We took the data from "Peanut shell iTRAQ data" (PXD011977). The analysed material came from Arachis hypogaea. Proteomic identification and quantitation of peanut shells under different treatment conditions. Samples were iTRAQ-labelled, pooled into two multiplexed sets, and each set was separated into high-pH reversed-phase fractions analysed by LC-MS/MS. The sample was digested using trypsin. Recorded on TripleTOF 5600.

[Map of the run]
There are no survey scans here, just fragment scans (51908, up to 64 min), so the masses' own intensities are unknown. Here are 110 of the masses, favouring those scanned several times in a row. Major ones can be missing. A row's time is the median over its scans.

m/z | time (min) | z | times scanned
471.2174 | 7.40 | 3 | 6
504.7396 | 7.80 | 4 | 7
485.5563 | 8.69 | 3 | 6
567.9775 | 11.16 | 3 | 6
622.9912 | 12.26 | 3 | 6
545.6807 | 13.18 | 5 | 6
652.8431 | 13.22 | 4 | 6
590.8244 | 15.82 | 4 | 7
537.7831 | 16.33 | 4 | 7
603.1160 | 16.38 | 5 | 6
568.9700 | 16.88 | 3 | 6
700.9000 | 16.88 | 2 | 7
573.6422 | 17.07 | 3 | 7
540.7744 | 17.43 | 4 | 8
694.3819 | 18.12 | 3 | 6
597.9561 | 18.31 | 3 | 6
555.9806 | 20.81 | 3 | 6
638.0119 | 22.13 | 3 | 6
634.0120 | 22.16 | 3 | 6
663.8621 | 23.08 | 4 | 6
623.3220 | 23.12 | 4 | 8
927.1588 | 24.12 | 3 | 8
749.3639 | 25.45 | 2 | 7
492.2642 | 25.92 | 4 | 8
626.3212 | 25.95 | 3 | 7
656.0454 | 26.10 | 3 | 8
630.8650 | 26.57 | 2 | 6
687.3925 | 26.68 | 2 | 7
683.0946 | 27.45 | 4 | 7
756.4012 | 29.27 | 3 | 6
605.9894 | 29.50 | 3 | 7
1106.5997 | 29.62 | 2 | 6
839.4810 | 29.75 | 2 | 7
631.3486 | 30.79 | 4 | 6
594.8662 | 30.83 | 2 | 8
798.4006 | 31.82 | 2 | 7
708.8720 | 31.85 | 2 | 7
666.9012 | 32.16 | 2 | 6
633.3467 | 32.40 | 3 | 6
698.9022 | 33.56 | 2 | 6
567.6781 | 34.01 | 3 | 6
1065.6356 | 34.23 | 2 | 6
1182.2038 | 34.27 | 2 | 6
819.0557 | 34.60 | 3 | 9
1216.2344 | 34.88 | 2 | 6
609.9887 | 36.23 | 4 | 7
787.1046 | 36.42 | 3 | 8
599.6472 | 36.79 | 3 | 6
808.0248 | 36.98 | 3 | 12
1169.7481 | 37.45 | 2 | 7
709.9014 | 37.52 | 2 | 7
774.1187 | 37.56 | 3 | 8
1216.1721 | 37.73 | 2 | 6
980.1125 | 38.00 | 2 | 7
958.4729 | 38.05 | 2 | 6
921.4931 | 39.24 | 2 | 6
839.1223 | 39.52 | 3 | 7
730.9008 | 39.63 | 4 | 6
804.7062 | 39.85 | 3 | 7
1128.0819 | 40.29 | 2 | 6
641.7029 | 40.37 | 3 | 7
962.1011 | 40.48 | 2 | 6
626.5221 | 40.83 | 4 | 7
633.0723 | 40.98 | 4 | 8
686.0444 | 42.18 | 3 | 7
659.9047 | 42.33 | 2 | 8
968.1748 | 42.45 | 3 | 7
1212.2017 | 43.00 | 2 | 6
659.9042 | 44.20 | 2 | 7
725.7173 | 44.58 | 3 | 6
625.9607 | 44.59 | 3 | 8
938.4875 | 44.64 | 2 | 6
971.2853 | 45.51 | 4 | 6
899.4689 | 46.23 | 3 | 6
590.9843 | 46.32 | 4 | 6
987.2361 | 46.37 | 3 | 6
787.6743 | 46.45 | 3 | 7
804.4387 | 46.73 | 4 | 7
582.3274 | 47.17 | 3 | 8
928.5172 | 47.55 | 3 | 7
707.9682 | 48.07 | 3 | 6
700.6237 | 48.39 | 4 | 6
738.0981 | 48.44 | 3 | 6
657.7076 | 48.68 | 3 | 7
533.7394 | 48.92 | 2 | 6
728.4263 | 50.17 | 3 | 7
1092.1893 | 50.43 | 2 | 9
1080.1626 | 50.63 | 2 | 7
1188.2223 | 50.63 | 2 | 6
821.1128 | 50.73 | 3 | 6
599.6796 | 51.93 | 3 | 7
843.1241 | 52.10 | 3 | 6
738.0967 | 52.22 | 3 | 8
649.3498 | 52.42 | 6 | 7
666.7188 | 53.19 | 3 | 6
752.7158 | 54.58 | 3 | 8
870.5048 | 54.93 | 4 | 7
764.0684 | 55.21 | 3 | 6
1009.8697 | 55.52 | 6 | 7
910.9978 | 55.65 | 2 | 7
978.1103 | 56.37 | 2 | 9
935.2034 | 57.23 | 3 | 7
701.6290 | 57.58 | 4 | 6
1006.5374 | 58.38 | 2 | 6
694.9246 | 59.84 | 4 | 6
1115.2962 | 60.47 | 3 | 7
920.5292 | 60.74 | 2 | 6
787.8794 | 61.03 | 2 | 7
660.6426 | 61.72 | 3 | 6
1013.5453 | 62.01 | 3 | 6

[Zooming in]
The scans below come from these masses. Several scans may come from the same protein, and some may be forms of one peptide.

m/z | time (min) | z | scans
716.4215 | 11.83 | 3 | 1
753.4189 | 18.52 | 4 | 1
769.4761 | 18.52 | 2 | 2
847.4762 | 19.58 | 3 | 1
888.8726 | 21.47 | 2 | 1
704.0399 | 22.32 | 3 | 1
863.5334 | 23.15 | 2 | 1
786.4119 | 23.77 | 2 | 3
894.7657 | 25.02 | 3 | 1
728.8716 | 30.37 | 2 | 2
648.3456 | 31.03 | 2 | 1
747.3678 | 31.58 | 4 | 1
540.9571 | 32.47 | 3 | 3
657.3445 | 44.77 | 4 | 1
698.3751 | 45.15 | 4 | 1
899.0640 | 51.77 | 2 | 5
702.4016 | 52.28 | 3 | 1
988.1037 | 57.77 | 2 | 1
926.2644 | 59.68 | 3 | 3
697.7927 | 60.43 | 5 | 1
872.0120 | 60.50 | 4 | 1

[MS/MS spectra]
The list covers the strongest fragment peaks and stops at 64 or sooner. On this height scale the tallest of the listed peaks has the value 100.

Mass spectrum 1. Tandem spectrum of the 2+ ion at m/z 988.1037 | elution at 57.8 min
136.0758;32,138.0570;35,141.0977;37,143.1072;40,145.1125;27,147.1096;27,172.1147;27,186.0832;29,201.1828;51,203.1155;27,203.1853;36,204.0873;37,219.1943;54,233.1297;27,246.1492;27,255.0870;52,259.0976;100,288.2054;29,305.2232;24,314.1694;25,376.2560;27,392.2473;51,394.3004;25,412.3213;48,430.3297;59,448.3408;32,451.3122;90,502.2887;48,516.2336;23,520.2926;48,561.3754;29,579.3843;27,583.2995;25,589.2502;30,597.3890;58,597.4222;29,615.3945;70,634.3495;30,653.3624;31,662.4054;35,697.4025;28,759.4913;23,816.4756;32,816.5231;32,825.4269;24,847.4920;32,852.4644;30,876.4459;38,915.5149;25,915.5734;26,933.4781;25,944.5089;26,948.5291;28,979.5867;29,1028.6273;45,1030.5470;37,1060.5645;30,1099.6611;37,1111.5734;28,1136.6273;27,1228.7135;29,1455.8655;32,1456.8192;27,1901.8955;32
Identified fragments: y7+ at 759.4913 | y9+ at 915.5734 | y10+ at 1028.6273 | y12+ at 1228.7135 | y15+ at 1455.8655 | b1+ at 392.2473 | b4+ at 634.3495 | y13-H2O++ at 662.4054 | b2-H2O+ at 502.2887 | prec-NH3++ at 979.5867
Sequence: [iTRAQ8plex]-SQGGIEALVGLVTTVAR [0.90]
Source protein: Signal recognition particle subunit SRP72 (Ahy_A03g010195, A0A445DLY7)

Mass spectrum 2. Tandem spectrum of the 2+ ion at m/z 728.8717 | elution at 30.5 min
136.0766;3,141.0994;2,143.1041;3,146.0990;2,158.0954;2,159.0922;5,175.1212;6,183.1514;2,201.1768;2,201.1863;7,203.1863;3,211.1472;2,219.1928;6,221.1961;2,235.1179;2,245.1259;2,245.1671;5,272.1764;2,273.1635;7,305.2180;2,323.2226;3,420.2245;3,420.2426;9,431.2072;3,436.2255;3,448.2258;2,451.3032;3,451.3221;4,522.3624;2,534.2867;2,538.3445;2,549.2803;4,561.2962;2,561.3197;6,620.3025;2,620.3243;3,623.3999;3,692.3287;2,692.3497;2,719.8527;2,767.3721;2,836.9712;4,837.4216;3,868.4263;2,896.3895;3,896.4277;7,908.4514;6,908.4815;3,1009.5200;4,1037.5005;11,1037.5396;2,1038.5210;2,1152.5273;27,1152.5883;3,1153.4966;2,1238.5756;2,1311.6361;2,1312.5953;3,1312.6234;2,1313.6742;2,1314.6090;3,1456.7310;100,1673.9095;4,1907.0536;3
Identified fragments: y1+ at 175.1212 | y3+ at 448.2258 | y4+ at 561.3197 | y6+ at 837.4216 | y7+ at 908.4514 | y8+ at 1037.5005 | b1+ at 420.2426 | b2+ at 549.2803 | b3+ at 620.3243 | b5+ at 896.4277 | b6+ at 1009.5200 | y1-NH3+ at 158.0954 | y2-NH3+ at 245.1259 | y3-NH3+ at 431.2072 | prec-H2O++ at 719.8527 | prec+ at 1456.7310 | immonium W at 159.0922
Sequence: [iTRAQ8plex]-DEAFEIWSR [0.99]
Source protein: Methylenetetrahydrofolate reductase (Ahy_A01g003736, A0A445ETR1)

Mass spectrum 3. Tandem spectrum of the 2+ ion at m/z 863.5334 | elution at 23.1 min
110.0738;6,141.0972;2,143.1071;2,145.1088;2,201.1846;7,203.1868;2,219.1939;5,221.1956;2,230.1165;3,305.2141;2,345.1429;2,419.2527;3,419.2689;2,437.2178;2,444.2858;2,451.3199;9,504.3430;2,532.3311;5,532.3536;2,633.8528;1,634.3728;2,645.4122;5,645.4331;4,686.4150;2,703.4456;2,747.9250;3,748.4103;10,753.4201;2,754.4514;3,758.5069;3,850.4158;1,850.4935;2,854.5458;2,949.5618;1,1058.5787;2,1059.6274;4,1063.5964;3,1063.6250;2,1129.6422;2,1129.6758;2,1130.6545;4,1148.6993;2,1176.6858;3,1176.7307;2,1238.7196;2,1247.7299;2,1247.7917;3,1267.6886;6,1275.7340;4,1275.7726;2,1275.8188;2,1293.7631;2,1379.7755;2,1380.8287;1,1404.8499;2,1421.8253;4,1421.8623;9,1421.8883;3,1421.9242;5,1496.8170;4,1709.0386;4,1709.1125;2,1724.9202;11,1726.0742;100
Identified fragments: y1+ at 451.3199 | b3+ at 703.4456 | b4+ at 850.4935 | b5+ at 949.5618 | b6+ at 1063.6250 | b7+ at 1176.6858 | b8+ at 1275.7726 | b3-NH3+ at 686.4150 | prec-H2O++ at 854.5458 | prec+ at 1726.0742 | tag ion at 305.2141
Sequence: [iTRAQ8plex]-RIEFVNLVK[iTRAQ8plex] [0.90]
Source protein: 4-hydroxy-tetrahydrodipicolinate synthase (Ahy_B08g089121, A0A444XWV8)

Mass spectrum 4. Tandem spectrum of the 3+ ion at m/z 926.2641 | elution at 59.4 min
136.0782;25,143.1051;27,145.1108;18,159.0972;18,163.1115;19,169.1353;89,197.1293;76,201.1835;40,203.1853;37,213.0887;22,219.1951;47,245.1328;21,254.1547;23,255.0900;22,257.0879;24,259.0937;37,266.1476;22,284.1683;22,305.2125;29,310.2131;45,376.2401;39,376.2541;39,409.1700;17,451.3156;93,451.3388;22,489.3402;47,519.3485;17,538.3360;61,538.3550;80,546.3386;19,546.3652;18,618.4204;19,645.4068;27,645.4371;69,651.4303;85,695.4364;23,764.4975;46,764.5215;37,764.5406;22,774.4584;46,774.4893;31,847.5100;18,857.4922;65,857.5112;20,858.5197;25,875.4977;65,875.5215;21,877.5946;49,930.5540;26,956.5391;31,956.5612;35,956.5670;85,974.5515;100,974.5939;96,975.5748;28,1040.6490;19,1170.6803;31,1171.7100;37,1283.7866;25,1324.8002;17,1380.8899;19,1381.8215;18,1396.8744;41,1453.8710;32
Identified fragments: y1+ at 451.3156 | y9+ at 1283.7866 | y10+ at 1396.8744 | y11+ at 1453.8710 | b7+ at 1380.8899 | y16-NH3++ at 1171.7100 | tag ion at 305.2125
Sequence: [iTRAQ8plex]-LLK[iTRAQ8plex]FVNGLHSLISPTPK[iTRAQ8plex] [0.60]; [iTRAQ8plex]-K[iTRAQ8plex]GWPK[iTRAQ8plex]VLGAYIISK[iTRAQ8plex] [0.20]
Source protein: Peroxisomal membrane protein 11C (Ahy_A02g005187, A0A445E632), if the peptide is right

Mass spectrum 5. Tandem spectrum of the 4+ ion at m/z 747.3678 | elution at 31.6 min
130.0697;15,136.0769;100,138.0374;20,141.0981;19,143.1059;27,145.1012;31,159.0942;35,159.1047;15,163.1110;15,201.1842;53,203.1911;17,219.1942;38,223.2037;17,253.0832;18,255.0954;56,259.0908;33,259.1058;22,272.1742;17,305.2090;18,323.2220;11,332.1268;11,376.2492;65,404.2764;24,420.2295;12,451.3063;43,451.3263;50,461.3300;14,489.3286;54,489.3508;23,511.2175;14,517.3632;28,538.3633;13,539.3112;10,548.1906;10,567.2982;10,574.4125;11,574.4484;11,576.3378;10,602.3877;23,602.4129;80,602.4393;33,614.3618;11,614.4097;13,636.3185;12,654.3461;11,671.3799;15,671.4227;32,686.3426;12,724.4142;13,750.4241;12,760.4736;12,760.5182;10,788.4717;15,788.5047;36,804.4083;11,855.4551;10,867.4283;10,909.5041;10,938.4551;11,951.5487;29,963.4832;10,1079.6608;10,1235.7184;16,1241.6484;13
Identified fragments: y1+ at 451.3263 | b1+ at 376.2492 | b2+ at 489.3286 | b3+ at 602.4129 | b4+ at 788.5047 | b5+ at 951.5487 | a2+ at 461.3300 | a3+ at 574.4125 | immonium Y at 136.0769 | immonium W at 159.0942 | tag ion at 305.2090
Sequence: [iTRAQ8plex]-ALLWYQGESDTSSEEDAEGYK[iTRAQ8plex] [0.90]
Source protein: Putative carbohydrate esterase (Ahy_B09g099961, A0A444XVD5)

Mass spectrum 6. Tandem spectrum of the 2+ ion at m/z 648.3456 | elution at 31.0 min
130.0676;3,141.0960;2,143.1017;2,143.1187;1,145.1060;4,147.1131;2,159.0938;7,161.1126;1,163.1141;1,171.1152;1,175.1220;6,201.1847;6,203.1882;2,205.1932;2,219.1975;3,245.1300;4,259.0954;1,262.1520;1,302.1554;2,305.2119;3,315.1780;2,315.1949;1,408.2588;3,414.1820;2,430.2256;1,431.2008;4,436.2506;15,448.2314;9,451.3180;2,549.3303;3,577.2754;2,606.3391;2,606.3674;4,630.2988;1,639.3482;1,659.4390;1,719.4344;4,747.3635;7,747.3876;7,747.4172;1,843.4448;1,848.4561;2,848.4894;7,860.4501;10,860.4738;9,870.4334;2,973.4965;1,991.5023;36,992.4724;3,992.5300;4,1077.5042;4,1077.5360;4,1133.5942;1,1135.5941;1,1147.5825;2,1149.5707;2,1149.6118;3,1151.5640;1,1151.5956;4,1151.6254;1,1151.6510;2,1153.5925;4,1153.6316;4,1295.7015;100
Identified fragments: y1+ at 175.1220 | y2+ at 262.1520 | y3+ at 448.2314 | y4+ at 577.2754 | y6+ at 747.3876 | y7+ at 860.4738 | b1+ at 436.2506 | b2+ at 549.3303 | b3+ at 606.3674 | b4+ at 719.4344 | b5+ at 848.4894 | y3-H2O+ at 430.2256 | y3-NH3+ at 431.2008 | y7-NH3+ at 843.4448 | a1+ at 408.2588 | prec-H2O++ at 639.3482 | immonium W at 159.0938 | tag ion at 305.2119
Sequence: [iTRAQ8plex]-MLGLEWSR [0.99]
Source protein: Uncharacterized protein (Ahy_B06g086102, A0A444YWP8)

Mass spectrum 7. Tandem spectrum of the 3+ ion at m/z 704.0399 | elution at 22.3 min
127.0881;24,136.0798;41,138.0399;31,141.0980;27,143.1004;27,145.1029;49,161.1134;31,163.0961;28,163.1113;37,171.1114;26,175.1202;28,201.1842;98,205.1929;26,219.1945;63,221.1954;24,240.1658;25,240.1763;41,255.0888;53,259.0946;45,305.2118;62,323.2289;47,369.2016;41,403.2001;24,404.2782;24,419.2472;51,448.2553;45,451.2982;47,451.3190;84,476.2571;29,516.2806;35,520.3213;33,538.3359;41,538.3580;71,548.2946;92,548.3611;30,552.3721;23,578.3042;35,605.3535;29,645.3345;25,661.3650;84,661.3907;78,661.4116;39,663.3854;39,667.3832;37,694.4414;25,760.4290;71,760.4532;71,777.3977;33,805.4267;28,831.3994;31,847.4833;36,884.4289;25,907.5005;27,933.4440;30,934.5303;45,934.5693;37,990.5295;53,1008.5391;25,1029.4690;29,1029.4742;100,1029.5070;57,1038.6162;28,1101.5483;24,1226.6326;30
Identified fragments: y1+ at 175.1202 | y3+ at 403.2001 | y4+ at 516.2806 | y5+ at 645.3345 | y7+ at 831.3994 | y9+ at 1029.5070 | b1+ at 419.2472 | b2+ at 548.2946 | b3+ at 661.3907 | b4+ at 760.4532 | tag ion at 305.2118
Sequence: [iTRAQ8plex]-NEIVFTAPTGEEINNR at M+2 [0.99]
Source protein: MBD domain-containing protein (Ahy_B01g055378, A0A445AW10)

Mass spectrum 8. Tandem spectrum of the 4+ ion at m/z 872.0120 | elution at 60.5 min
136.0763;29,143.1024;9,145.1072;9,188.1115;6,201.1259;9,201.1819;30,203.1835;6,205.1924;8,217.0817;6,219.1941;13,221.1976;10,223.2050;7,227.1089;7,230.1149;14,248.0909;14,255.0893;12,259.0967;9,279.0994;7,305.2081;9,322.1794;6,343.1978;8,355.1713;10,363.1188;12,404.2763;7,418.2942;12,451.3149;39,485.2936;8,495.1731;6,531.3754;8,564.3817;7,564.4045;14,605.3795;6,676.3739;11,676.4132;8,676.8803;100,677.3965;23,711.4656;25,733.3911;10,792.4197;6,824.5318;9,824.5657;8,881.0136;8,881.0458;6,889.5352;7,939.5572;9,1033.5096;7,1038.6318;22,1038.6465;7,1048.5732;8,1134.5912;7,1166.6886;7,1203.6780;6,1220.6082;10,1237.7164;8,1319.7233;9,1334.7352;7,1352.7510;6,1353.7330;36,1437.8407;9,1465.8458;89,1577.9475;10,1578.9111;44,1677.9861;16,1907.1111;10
Identified fragments: y1+ at 451.3149 | y2+ at 564.4045 | y3+ at 711.4656 | y4+ at 824.5657 | y5+ at 939.5572 | y9++ at 733.3911 | b2+ at 824.5318 | b4+ at 1038.6465 | b6+ at 1166.6886 | b7+ at 1237.7164 | b8+ at 1352.7510 | b8++ at 676.8803 | b9+ at 1465.8458 | b10+ at 1578.9111 | b11+ at 1677.9861 | b13+ at 1907.1111 | b8-H2O+ at 1334.7352 | b12-H2O++ at 881.0136 | a9+ at 1437.8407 | int. DT at 217.0817 | int. TQL at 343.1978 | immonium Y at 136.0763 | tag ion at 305.2081
Sequence: [iTRAQ8plex]-SK[iTRAQ8plex]VDAGADLIVTQLFYDTDIFLK[iTRAQ8plex] [0.99]
Source protein: Methylenetetrahydrofolate reductase (Ahy_A01g003736, A0A445ETR1)

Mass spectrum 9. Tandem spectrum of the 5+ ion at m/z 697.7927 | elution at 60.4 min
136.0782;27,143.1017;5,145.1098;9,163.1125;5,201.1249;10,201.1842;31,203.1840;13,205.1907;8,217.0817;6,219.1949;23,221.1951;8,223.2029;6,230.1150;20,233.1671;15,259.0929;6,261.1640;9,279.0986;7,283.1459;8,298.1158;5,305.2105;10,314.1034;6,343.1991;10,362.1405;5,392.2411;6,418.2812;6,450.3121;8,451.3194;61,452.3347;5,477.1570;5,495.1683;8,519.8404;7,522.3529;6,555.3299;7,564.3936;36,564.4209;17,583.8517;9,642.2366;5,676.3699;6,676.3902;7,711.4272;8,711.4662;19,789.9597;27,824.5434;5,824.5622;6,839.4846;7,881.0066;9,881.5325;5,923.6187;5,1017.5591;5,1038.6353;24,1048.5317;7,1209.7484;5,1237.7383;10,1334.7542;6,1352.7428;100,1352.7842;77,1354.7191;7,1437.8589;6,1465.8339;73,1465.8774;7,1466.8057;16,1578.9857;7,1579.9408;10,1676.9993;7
Same neutral mass as scan 8, in a different charge state and at about the same time. The peaks in common include that scan's b4+, b7+, b8+, b9+, y1+, y2+, y3+ and y4+.
Identified fragments: y1+ at 451.3194 | y2+ at 564.3936 | y3+ at 711.4662 | y4+ at 824.5622 | b1+ at 392.2411 | b2+ at 824.5434 | b3+ at 923.6187 | b4+ at 1038.6353 | b6++ at 583.8517 | b7+ at 1237.7383 | b8+ at 1352.7428 | b9+ at 1465.8339 | b10++ at 789.9597 | b8-H2O+ at 1334.7542 | b12-H2O++ at 881.0066 | int. DT at 217.0817 | int. YD at 279.0986 | int. YDTD at 495.1683 | immonium Y at 136.0782 | tag ion at 305.2105
Sequence: [iTRAQ8plex]-SK[iTRAQ8plex]VDAGADLIVTQLFYDTDIFLK[iTRAQ8plex] [0.99]
Source protein: Methylenetetrahydrofolate reductase (Ahy_A01g003736, A0A445ETR1)

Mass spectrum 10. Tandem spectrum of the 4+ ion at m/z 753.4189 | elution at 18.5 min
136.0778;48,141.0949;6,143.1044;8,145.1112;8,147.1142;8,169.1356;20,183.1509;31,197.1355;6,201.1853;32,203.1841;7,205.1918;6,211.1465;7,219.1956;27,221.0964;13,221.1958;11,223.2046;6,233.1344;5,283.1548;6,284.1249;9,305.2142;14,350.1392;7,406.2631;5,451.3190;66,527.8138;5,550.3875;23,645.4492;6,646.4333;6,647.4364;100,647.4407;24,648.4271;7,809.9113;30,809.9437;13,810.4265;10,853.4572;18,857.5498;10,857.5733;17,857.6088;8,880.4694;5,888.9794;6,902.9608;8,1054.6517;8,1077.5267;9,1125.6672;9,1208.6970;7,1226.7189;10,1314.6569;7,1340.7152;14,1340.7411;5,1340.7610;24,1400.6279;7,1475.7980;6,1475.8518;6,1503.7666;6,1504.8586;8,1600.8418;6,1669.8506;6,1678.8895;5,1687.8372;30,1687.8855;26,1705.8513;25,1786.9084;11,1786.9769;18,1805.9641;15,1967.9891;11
Identified fragments: y1+ at 451.3190 | y2+ at 550.3875 | y3+ at 647.4407 | y5+ at 857.5733 | b1+ at 406.2631 | b4+ at 1054.6517 | b4++ at 527.8138 | b5+ at 1125.6672 | b6+ at 1226.7189 | b7+ at 1340.7610 | b9++ at 809.9437 | b10+ at 1705.8513 | b10++ at 853.4572 | b12+ at 1967.9891 | b14++ at 1077.5267 | b6-H2O+ at 1208.6970 | b9-H2O+ at 1600.8418 | b10-H2O+ at 1687.8855 | b11-H2O+ at 1786.9769 | int. GEP at 284.1249 | immonium Y at 136.0778 | tag ion at 305.2142
Sequence: [iTRAQ8plex]-TK[iTRAQ8plex]SEATNYDSVYGEPIPVK[iTRAQ8plex] [0.99]
Source protein: Proteasome subunit alpha type (Ahy_A10g047187, A0A445B1X8)

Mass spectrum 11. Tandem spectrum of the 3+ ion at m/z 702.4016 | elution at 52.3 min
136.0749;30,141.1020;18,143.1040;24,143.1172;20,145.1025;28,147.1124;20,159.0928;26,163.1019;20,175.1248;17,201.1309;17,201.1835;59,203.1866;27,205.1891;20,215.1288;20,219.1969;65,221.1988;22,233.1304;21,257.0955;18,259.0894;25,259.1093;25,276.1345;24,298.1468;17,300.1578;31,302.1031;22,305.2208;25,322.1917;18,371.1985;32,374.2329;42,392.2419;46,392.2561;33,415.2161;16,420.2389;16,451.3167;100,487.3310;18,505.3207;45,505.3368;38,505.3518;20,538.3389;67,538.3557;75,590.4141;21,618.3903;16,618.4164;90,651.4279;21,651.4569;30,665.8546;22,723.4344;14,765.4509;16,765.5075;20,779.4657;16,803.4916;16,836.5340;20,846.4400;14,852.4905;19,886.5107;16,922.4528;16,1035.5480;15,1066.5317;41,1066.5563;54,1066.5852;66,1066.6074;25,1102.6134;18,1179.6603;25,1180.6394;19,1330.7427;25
Identified fragments: y1+ at 451.3167 | y2+ at 538.3557 | y3+ at 651.4279 | b1+ at 392.2419 | b2+ at 505.3207 | b3+ at 618.4164 | b5+ at 836.5340 | b7+ at 1066.5852 | b8+ at 1179.6603 | a3+ at 590.4141
Sequence: [iTRAQ8plex]-SIIFADDLFQLSK[iTRAQ8plex] [0.99]
Source protein: Amidase domain-containing protein (Ahy_A03g010573, A0A445DMS6)

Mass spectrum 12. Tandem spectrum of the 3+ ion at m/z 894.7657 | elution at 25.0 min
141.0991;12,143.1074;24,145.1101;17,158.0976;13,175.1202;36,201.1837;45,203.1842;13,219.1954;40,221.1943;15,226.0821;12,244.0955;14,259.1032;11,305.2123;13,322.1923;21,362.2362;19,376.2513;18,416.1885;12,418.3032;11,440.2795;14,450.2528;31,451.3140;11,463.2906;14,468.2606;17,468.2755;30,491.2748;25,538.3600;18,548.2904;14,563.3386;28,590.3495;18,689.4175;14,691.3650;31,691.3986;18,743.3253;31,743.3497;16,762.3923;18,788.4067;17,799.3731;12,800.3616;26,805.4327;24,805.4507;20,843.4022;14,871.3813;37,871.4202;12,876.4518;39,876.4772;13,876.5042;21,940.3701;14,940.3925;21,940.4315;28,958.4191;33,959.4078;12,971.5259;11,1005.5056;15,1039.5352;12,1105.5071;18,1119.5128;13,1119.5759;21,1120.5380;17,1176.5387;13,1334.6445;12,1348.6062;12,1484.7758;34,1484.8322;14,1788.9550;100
Identified fragments: y1+ at 175.1202 | y2+ at 322.1923 | y3+ at 450.2528 | y4+ at 563.3386 | y5+ at 691.3986 | y6+ at 805.4327 | y7+ at 876.4772 | y8+ at 1005.5056 | y9+ at 1119.5759 | y11+ at 1334.6445 | b1+ at 468.2755 | b3+ at 743.3253 | b4+ at 800.3616 | b5+ at 871.3813 | b6+ at 958.4191 | b7+ at 1105.5071 | b8+ at 1176.5387 | b10+ at 1348.6062 | y6-NH3+ at 788.4067 | b6-H2O+ at 940.4315 | a1+ at 440.2795 | a5+ at 843.4022 | int. DGA at 244.0955 | tag ion at 305.2123
Sequence: [iTRAQ8plex]-YC[Carbamidomethyl]DGASFAGDSQNEANQLQFR [0.99]
Source protein: Pectin acetylesterase (Ahy_A06g027221, A0A445CMZ4)

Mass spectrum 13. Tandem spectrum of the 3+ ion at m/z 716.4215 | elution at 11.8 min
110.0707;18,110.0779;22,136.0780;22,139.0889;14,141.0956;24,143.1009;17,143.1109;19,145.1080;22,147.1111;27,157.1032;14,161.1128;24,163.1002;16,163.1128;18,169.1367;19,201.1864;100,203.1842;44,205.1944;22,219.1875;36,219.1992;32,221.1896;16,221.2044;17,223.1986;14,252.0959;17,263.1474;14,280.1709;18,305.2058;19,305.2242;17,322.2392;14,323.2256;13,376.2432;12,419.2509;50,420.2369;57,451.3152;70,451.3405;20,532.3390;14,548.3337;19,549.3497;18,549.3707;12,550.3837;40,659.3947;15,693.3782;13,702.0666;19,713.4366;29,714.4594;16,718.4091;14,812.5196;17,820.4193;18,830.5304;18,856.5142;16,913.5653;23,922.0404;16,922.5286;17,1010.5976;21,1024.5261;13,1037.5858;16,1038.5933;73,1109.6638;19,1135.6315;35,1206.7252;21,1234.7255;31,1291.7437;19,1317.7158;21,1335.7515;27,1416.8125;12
Identified fragments: y1+ at 451.3152 | y2+ at 550.3837 | y3+ at 713.4366 | y4+ at 812.5196 | y5+ at 913.5653 | y7+ at 1109.6638 | b1+ at 420.2369 | b4+ at 1038.5933 | b5+ at 1135.6315 | b6+ at 1234.7255 | b7+ at 1335.7515 | b7-H2O++ at 659.3947 | b8-H2O+ at 1416.8125 | a4+ at 1010.5976 | a6+ at 1206.7252 | immonium Y at 136.0780
Sequence: [iTRAQ8plex]-DK[iTRAQ8plex]GEPVTVYVK[iTRAQ8plex] [0.99]
Source protein: C2H2-type domain-containing protein (Ahy_A06g027933, A0A445CQ48)

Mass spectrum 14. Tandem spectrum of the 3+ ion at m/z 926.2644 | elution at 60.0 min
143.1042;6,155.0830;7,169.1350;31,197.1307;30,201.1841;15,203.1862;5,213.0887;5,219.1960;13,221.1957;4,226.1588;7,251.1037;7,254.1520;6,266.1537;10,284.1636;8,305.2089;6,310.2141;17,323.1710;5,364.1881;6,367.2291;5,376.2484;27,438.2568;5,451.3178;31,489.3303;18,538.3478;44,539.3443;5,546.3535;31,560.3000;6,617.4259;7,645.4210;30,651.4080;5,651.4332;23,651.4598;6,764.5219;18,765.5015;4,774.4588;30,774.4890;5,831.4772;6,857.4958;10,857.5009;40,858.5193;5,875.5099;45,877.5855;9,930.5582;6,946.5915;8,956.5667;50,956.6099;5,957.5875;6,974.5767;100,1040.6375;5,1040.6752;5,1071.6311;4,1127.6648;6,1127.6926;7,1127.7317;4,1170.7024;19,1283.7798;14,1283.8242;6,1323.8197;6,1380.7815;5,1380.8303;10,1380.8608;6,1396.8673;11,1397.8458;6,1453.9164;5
Identified fragments: y1+ at 451.3178 | y1++ at 226.1588 | y6+ at 946.5915 | y9+ at 1283.7798 | y10+ at 1396.8673 | b7+ at 1380.8608
Sequence: [iTRAQ8plex]-LLK[iTRAQ8plex]FVNGLHSLISPTPK[iTRAQ8plex] [0.50]; [iTRAQ8plex]-K[iTRAQ8plex]GWPK[iTRAQ8plex]VLGAYIISK[iTRAQ8plex] [0.25]
Source protein: Peroxisomal membrane protein 11C (Ahy_A02g005187, A0A445E632), if the peptide is right

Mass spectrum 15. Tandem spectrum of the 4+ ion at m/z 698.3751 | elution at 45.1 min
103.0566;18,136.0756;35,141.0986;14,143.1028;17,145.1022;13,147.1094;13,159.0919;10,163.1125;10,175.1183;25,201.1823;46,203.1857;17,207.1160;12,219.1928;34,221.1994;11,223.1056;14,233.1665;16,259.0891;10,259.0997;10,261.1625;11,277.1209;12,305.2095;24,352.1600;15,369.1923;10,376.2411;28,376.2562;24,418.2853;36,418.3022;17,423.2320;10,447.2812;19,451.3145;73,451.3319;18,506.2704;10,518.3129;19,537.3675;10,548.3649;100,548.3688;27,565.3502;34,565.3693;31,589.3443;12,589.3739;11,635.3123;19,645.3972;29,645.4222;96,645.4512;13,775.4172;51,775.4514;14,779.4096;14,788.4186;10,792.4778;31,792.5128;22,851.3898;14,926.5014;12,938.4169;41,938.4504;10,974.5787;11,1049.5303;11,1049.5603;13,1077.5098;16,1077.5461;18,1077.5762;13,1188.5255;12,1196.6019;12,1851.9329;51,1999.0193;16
Identified fragments: y1+ at 451.3145 | y2+ at 548.3688 | y3+ at 645.4222 | y4+ at 792.4778 | b1+ at 376.2562 | b2+ at 447.2812 | b3+ at 518.3129 | b6+ at 775.4172 | b13++ at 788.4186 | b15+ at 1851.9329 | b16+ at 1999.0193 | y4-NH3+ at 775.4514 | b13-H2O++ at 779.4096 | tag ion at 305.2095
Sequence: [iTRAQ8plex]-AAAAADPDRVVFSFEFFPPK[iTRAQ8plex] [0.90]
Source protein: Methylenetetrahydrofolate reductase (Ahy_A01g003736, A0A445ETR1)
Likely also present: [iTRAQ8plex]-LFIGGISYSTDEMSLR (3+), giving y1+ at 175.1183 | y4+ at 506.2704 | y5+ at 635.3123 | y7+ at 851.3898 | y8+ at 938.4169

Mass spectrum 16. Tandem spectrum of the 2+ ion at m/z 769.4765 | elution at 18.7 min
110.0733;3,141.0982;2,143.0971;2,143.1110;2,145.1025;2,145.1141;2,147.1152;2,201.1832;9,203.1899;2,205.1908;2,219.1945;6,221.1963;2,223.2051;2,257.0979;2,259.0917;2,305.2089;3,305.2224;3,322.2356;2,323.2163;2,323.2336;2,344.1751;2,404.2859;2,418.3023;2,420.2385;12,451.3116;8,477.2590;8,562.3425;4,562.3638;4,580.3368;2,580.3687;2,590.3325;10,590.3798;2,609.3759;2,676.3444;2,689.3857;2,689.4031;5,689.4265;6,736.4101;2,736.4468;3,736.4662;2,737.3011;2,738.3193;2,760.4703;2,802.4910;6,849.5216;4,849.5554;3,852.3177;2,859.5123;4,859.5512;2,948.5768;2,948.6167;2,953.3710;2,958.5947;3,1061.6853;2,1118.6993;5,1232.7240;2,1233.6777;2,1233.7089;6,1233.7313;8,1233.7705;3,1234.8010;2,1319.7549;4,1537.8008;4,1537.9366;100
Identified fragments: y1+ at 451.3116 | y2+ at 580.3687 | y4+ at 736.4468 | y5+ at 849.5216 | y6+ at 948.6167 | y7+ at 1061.6853 | y8+ at 1118.6993 | b1+ at 420.2385 | b2+ at 477.2590 | b3+ at 590.3325 | b4+ at 689.4031 | b5+ at 802.4910 | b6+ at 859.5123 | b7+ at 958.5947 | a3+ at 562.3425 | prec-H2O++ at 760.4703 | prec+ at 1537.9366 | tag ion at 305.2089
Sequence: [iTRAQ8plex]-DGIVLGVEK[iTRAQ8plex] [0.99]
Source protein: Proteasome subunit alpha type (Ahy_A10g047187, A0A445B1X8)

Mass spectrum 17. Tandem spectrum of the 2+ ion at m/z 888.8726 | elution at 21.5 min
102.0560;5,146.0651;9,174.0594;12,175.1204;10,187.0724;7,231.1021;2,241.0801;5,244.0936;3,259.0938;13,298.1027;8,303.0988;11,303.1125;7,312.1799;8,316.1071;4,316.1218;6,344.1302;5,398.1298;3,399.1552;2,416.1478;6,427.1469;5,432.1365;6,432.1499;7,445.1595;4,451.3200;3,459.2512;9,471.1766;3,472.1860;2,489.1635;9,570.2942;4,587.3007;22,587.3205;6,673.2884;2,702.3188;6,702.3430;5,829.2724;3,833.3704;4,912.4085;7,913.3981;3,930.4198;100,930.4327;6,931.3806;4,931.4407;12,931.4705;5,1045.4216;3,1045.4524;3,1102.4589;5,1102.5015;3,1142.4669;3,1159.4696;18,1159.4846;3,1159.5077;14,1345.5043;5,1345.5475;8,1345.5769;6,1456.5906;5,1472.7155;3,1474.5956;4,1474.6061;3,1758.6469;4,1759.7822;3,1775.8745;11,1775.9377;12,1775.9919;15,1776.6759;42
Identified fragments: y1+ at 175.1204 | y2+ at 312.1799 | y3+ at 459.2512 | y4+ at 587.3007 | y5+ at 702.3430 | y6+ at 833.3704 | y7+ at 930.4198 | y8+ at 1045.4524 | y9+ at 1102.4589 | y10+ at 1159.4846 | y12+ at 1345.5475 | y12++ at 673.2884 | y13+ at 1474.6061 | b1+ at 174.0594 | b2+ at 303.0988 | b3+ at 432.1499 | b4+ at 489.1635 | y7-H2O+ at 912.4085 | y7-NH3+ at 913.3981 | y10-NH3+ at 1142.4669 | y13-H2O+ at 1456.5906 | b8-H2O+ at 829.2724 | a1+ at 146.0651 | int. EG at 187.0724 | int. EE-H2O at 241.0801 | int. DQ at 244.0936 | int. EE at 259.0938 | int. DPM at 344.1302 | int. EEGE at 445.1595 | int. PMDQ at 472.1860 | immonium E at 102.0560
Sequence: [Acetyl]-MEEGEGGDPMDQFHR [0.99]
Source protein: RRM domain-containing protein (Ahy_A01g004584, A0A445EWH8)

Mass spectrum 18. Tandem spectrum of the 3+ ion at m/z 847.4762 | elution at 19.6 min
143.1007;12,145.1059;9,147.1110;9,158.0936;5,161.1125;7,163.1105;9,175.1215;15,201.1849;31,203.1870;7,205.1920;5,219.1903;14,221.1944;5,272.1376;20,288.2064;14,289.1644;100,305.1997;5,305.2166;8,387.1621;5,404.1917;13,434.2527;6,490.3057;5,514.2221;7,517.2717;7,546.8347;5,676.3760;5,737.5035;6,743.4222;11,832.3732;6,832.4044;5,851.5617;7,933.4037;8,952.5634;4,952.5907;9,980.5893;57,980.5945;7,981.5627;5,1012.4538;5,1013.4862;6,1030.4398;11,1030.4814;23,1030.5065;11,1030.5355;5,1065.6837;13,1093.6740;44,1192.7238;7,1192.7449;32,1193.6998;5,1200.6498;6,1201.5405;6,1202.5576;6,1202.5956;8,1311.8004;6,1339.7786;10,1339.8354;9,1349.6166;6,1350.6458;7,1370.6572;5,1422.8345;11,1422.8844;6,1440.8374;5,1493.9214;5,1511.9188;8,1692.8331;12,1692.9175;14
Identified fragments: y1+ at 175.1215 | y2+ at 289.1644 | b1+ at 737.5035 | b2+ at 851.5617 | b3+ at 980.5945 | b4+ at 1093.6740 | b5+ at 1192.7449 | b6+ at 1339.8354 | b8+ at 1511.9188 | y1-NH3+ at 158.0936 | y2-NH3+ at 272.1376 | y9-NH3+ at 1012.4538 | b7-H2O+ at 1422.8345 | b8-H2O+ at 1493.9214 | a3+ at 952.5907 | tag ion at 305.2166
Sequence: [iTRAQ8plex]-K[iTRAQ8plex]NEIVFTAPTGEEINNR [0.99]
Source protein: MBD domain-containing protein (Ahy_B01g055378, A0A445AW10)

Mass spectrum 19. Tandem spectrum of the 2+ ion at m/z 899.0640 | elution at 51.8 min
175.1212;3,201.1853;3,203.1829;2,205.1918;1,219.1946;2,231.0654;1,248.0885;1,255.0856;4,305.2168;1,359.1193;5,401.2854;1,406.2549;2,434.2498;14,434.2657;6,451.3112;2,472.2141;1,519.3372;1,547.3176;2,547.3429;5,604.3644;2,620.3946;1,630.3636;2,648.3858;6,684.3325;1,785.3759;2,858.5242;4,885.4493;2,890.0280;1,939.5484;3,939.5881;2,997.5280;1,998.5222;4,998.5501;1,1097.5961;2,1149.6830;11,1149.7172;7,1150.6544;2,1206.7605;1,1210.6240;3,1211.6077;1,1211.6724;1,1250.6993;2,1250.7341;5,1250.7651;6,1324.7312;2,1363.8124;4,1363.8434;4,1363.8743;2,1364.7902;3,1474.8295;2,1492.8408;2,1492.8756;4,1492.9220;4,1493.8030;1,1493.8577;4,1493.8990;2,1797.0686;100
Identified fragments: y1+ at 175.1212 | y3+ at 401.2854 | y8+ at 939.5484 | y10+ at 1149.6830 | y11+ at 1250.7341 | y12+ at 1363.8434 | b1+ at 434.2498 | b2+ at 547.3429 | b3+ at 648.3858 | b5+ at 858.5242 | b11-NH3+ at 1492.8408 | a1+ at 406.2549 | a2+ at 519.3372 | a3+ at 620.3946 | prec-H2O++ at 890.0280 | prec+ at 1797.0686
Sequence: [iTRAQ8plex]-EITPLPVVNELLR [0.99]
Source protein: Lipoxygenase (Ahy_B09g095305, A0A444XDE6)

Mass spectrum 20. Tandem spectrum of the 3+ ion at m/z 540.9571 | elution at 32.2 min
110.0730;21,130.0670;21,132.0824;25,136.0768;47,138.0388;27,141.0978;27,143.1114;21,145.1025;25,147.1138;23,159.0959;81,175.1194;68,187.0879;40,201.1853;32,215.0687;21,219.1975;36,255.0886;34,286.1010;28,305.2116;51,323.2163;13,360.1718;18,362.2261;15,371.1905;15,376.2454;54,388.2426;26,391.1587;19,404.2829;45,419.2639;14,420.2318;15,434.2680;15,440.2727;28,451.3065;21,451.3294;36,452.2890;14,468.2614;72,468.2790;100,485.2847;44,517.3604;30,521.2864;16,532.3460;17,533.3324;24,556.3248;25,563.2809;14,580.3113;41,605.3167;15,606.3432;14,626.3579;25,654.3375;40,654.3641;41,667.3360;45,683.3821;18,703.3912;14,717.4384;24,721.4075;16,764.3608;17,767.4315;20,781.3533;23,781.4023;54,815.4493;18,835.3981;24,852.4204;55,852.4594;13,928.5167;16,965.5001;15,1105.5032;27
Identified fragments: y1+ at 175.1194 | y4+ at 580.3113 | y5+ at 667.3360 | y7+ at 852.4204 | y8+ at 965.5001 | b1+ at 468.2790 | b2+ at 654.3641 | b3+ at 767.4315 | y4-NH3+ at 563.2809 | y6-NH3+ at 764.3608 | y7-NH3+ at 835.3981 | a1+ at 440.2727 | a2+ at 626.3579 | immonium Y at 136.0768 | tag ion at 305.2116
Sequence: [iTRAQ8plex]-YWIANSYLER at M+2 [0.99]
Source protein: Phosphoribosylaminoimidazole-succinocarboxamide synthase, chloroplastic (Ahy_A10g047239, A0A445B239)

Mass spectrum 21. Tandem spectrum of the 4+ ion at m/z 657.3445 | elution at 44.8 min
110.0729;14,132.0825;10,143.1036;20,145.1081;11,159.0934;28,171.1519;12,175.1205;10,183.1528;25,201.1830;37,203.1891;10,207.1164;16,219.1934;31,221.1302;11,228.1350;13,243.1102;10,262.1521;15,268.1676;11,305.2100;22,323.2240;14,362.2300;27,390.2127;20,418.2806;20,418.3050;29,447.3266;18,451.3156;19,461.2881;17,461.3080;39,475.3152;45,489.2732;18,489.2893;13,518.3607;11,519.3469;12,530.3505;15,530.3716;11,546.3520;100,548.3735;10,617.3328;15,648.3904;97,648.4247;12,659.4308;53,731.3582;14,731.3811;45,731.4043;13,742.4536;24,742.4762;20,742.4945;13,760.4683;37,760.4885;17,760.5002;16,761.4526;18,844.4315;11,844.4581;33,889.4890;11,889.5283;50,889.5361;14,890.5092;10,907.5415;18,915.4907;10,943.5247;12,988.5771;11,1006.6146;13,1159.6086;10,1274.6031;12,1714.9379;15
Identified fragments: y1+ at 175.1205 | y2+ at 262.1521 | y3+ at 390.2127 | y4+ at 489.2732 | y5+ at 617.3328 | y6+ at 731.3811 | y7+ at 844.4581 | y8+ at 943.5247 | y10+ at 1159.6086 | y11+ at 1274.6031 | b1+ at 362.2300 | b2+ at 475.3152 | b3+ at 546.3520 | b4+ at 659.4308 | b5+ at 760.4885 | b6+ at 907.5415 | b7+ at 1006.6146 | b5-H2O+ at 742.4762 | b6-H2O+ at 889.5361 | a2+ at 447.3266 | a3+ at 518.3607 | tag ion at 305.2100
Sequence: [iTRAQ8plex]-GLAITFVSSTADSEVLNQVQSR [0.99]
Source protein: RNA helicase (DS421_19g637290, A0A6B9V4W0)

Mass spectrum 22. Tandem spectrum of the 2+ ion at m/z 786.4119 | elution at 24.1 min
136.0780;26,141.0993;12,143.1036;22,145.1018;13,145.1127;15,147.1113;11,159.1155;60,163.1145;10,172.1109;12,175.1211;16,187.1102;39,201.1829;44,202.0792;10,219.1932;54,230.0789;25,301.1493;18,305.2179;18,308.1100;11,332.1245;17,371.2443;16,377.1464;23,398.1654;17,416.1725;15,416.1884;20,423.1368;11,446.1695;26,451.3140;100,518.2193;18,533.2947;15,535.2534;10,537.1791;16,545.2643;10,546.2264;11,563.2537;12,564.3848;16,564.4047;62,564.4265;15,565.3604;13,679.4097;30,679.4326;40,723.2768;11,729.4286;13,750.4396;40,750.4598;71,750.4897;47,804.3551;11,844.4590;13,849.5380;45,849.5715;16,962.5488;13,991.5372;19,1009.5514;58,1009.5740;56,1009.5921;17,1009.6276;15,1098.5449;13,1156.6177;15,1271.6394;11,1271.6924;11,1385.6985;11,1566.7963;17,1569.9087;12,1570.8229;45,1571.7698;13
Identified fragments: no assignments
Sequence: no peptide assigned

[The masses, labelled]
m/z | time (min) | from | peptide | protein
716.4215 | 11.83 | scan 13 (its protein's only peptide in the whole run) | [iTRAQ8plex]-DK[iTRAQ8plex]GEPVTVYVK[iTRAQ8plex] | C2H2-type domain-containing protein (A0A445CQ48) (rests on one peptide)
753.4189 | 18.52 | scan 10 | [iTRAQ8plex]-TK[iTRAQ8plex]SEATNYDSVYGEPIPVK[iTRAQ8plex] | Proteasome subunit alpha type (A0A445B1X8)
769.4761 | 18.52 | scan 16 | [iTRAQ8plex]-DGIVLGVEK[iTRAQ8plex] | Proteasome subunit alpha type (A0A445B1X8)
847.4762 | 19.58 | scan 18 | [iTRAQ8plex]-K[iTRAQ8plex]NEIVFTAPTGEEINNR | MBD domain-containing protein (A0A445AW10)
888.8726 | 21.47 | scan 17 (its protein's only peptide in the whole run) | [Acetyl]-MEEGEGGDPMDQFHR | RRM domain-containing protein (A0A445EWH8) (rests on one peptide)
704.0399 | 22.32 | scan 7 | [iTRAQ8plex]-NEIVFTAPTGEEINNR at M+2 | MBD domain-containing protein (A0A445AW10)
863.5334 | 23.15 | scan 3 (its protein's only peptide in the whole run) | [iTRAQ8plex]-RIEFVNLVK[iTRAQ8plex] | 4-hydroxy-tetrahydrodipicolinate synthase (A0A444XWV8) (rests on one peptide)
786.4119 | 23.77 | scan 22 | unknown | -
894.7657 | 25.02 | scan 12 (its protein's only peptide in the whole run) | [iTRAQ8plex]-YC[Carbamidomethyl]DGASFAGDSQNEANQLQFR | Pectin acetylesterase (A0A445CMZ4) (rests on one peptide)
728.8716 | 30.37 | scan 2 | [iTRAQ8plex]-DEAFEIWSR | Methylenetetrahydrofolate reductase (A0A445ETR1)
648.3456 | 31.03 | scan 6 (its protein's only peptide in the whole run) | [iTRAQ8plex]-MLGLEWSR | Uncharacterized protein (A0A444YWP8) (rests on one peptide)
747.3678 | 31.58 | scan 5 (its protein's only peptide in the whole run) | [iTRAQ8plex]-ALLWYQGESDTSSEEDAEGYK[iTRAQ8plex] | Putative carbohydrate esterase (A0A444XVD5) (rests on one peptide)
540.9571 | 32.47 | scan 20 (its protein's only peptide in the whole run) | [iTRAQ8plex]-YWIANSYLER at M+2 | Phosphoribosylaminoimidazole-succinocarboxamide synthase, chloroplastic (A0A445B239) (rests on one peptide)
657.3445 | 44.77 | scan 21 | [iTRAQ8plex]-GLAITFVSSTADSEVLNQVQSR | RNA helicase (A0A6B9V4W0)
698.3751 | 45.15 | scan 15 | [iTRAQ8plex]-AAAAADPDRVVFSFEFFPPK[iTRAQ8plex] | Methylenetetrahydrofolate reductase (A0A445ETR1)
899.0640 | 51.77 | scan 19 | [iTRAQ8plex]-EITPLPVVNELLR | Lipoxygenase (A0A444XDE6)
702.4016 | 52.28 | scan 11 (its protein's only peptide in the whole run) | [iTRAQ8plex]-SIIFADDLFQLSK[iTRAQ8plex] | Amidase domain-containing protein (A0A445DMS6) (rests on one peptide)
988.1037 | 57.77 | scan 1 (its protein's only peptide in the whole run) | [iTRAQ8plex]-SQGGIEALVGLVTTVAR | Signal recognition particle subunit SRP72 (A0A445DLY7) (rests on one peptide)
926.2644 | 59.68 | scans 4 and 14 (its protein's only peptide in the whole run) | [iTRAQ8plex]-LLK[iTRAQ8plex]FVNGLHSLISPTPK[iTRAQ8plex] (uncertain) | Peroxisomal membrane protein 11C (A0A445E632), if the peptide is right (rests on one peptide)
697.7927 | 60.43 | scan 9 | [iTRAQ8plex]-SK[iTRAQ8plex]VDAGADLIVTQLFYDTDIFLK[iTRAQ8plex] | Methylenetetrahydrofolate reductase (A0A445ETR1)
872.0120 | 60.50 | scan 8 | [iTRAQ8plex]-SK[iTRAQ8plex]VDAGADLIVTQLFYDTDIFLK[iTRAQ8plex] | Methylenetetrahydrofolate reductase (A0A445ETR1)

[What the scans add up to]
- Scans 2, 8, 9 and 15: 3 peptides of Methylenetetrahydrofolate reductase (Ahy_A01g003736, A0A445ETR1). These scans cover residues 9-28, 183-205 and 543-551 of its 596 residues.
- Scans 7 and 18: 2 peptides of MBD domain-containing protein (Ahy_B01g055378, A0A445AW10). These scans cover residues 113-129 of its 358 residues.
- Scans 10 and 16: 2 peptides of Proteasome subunit alpha type (Ahy_A10g047187, A0A445B1X8). These scans cover residues 44-52 and 92-110 of its 287 residues.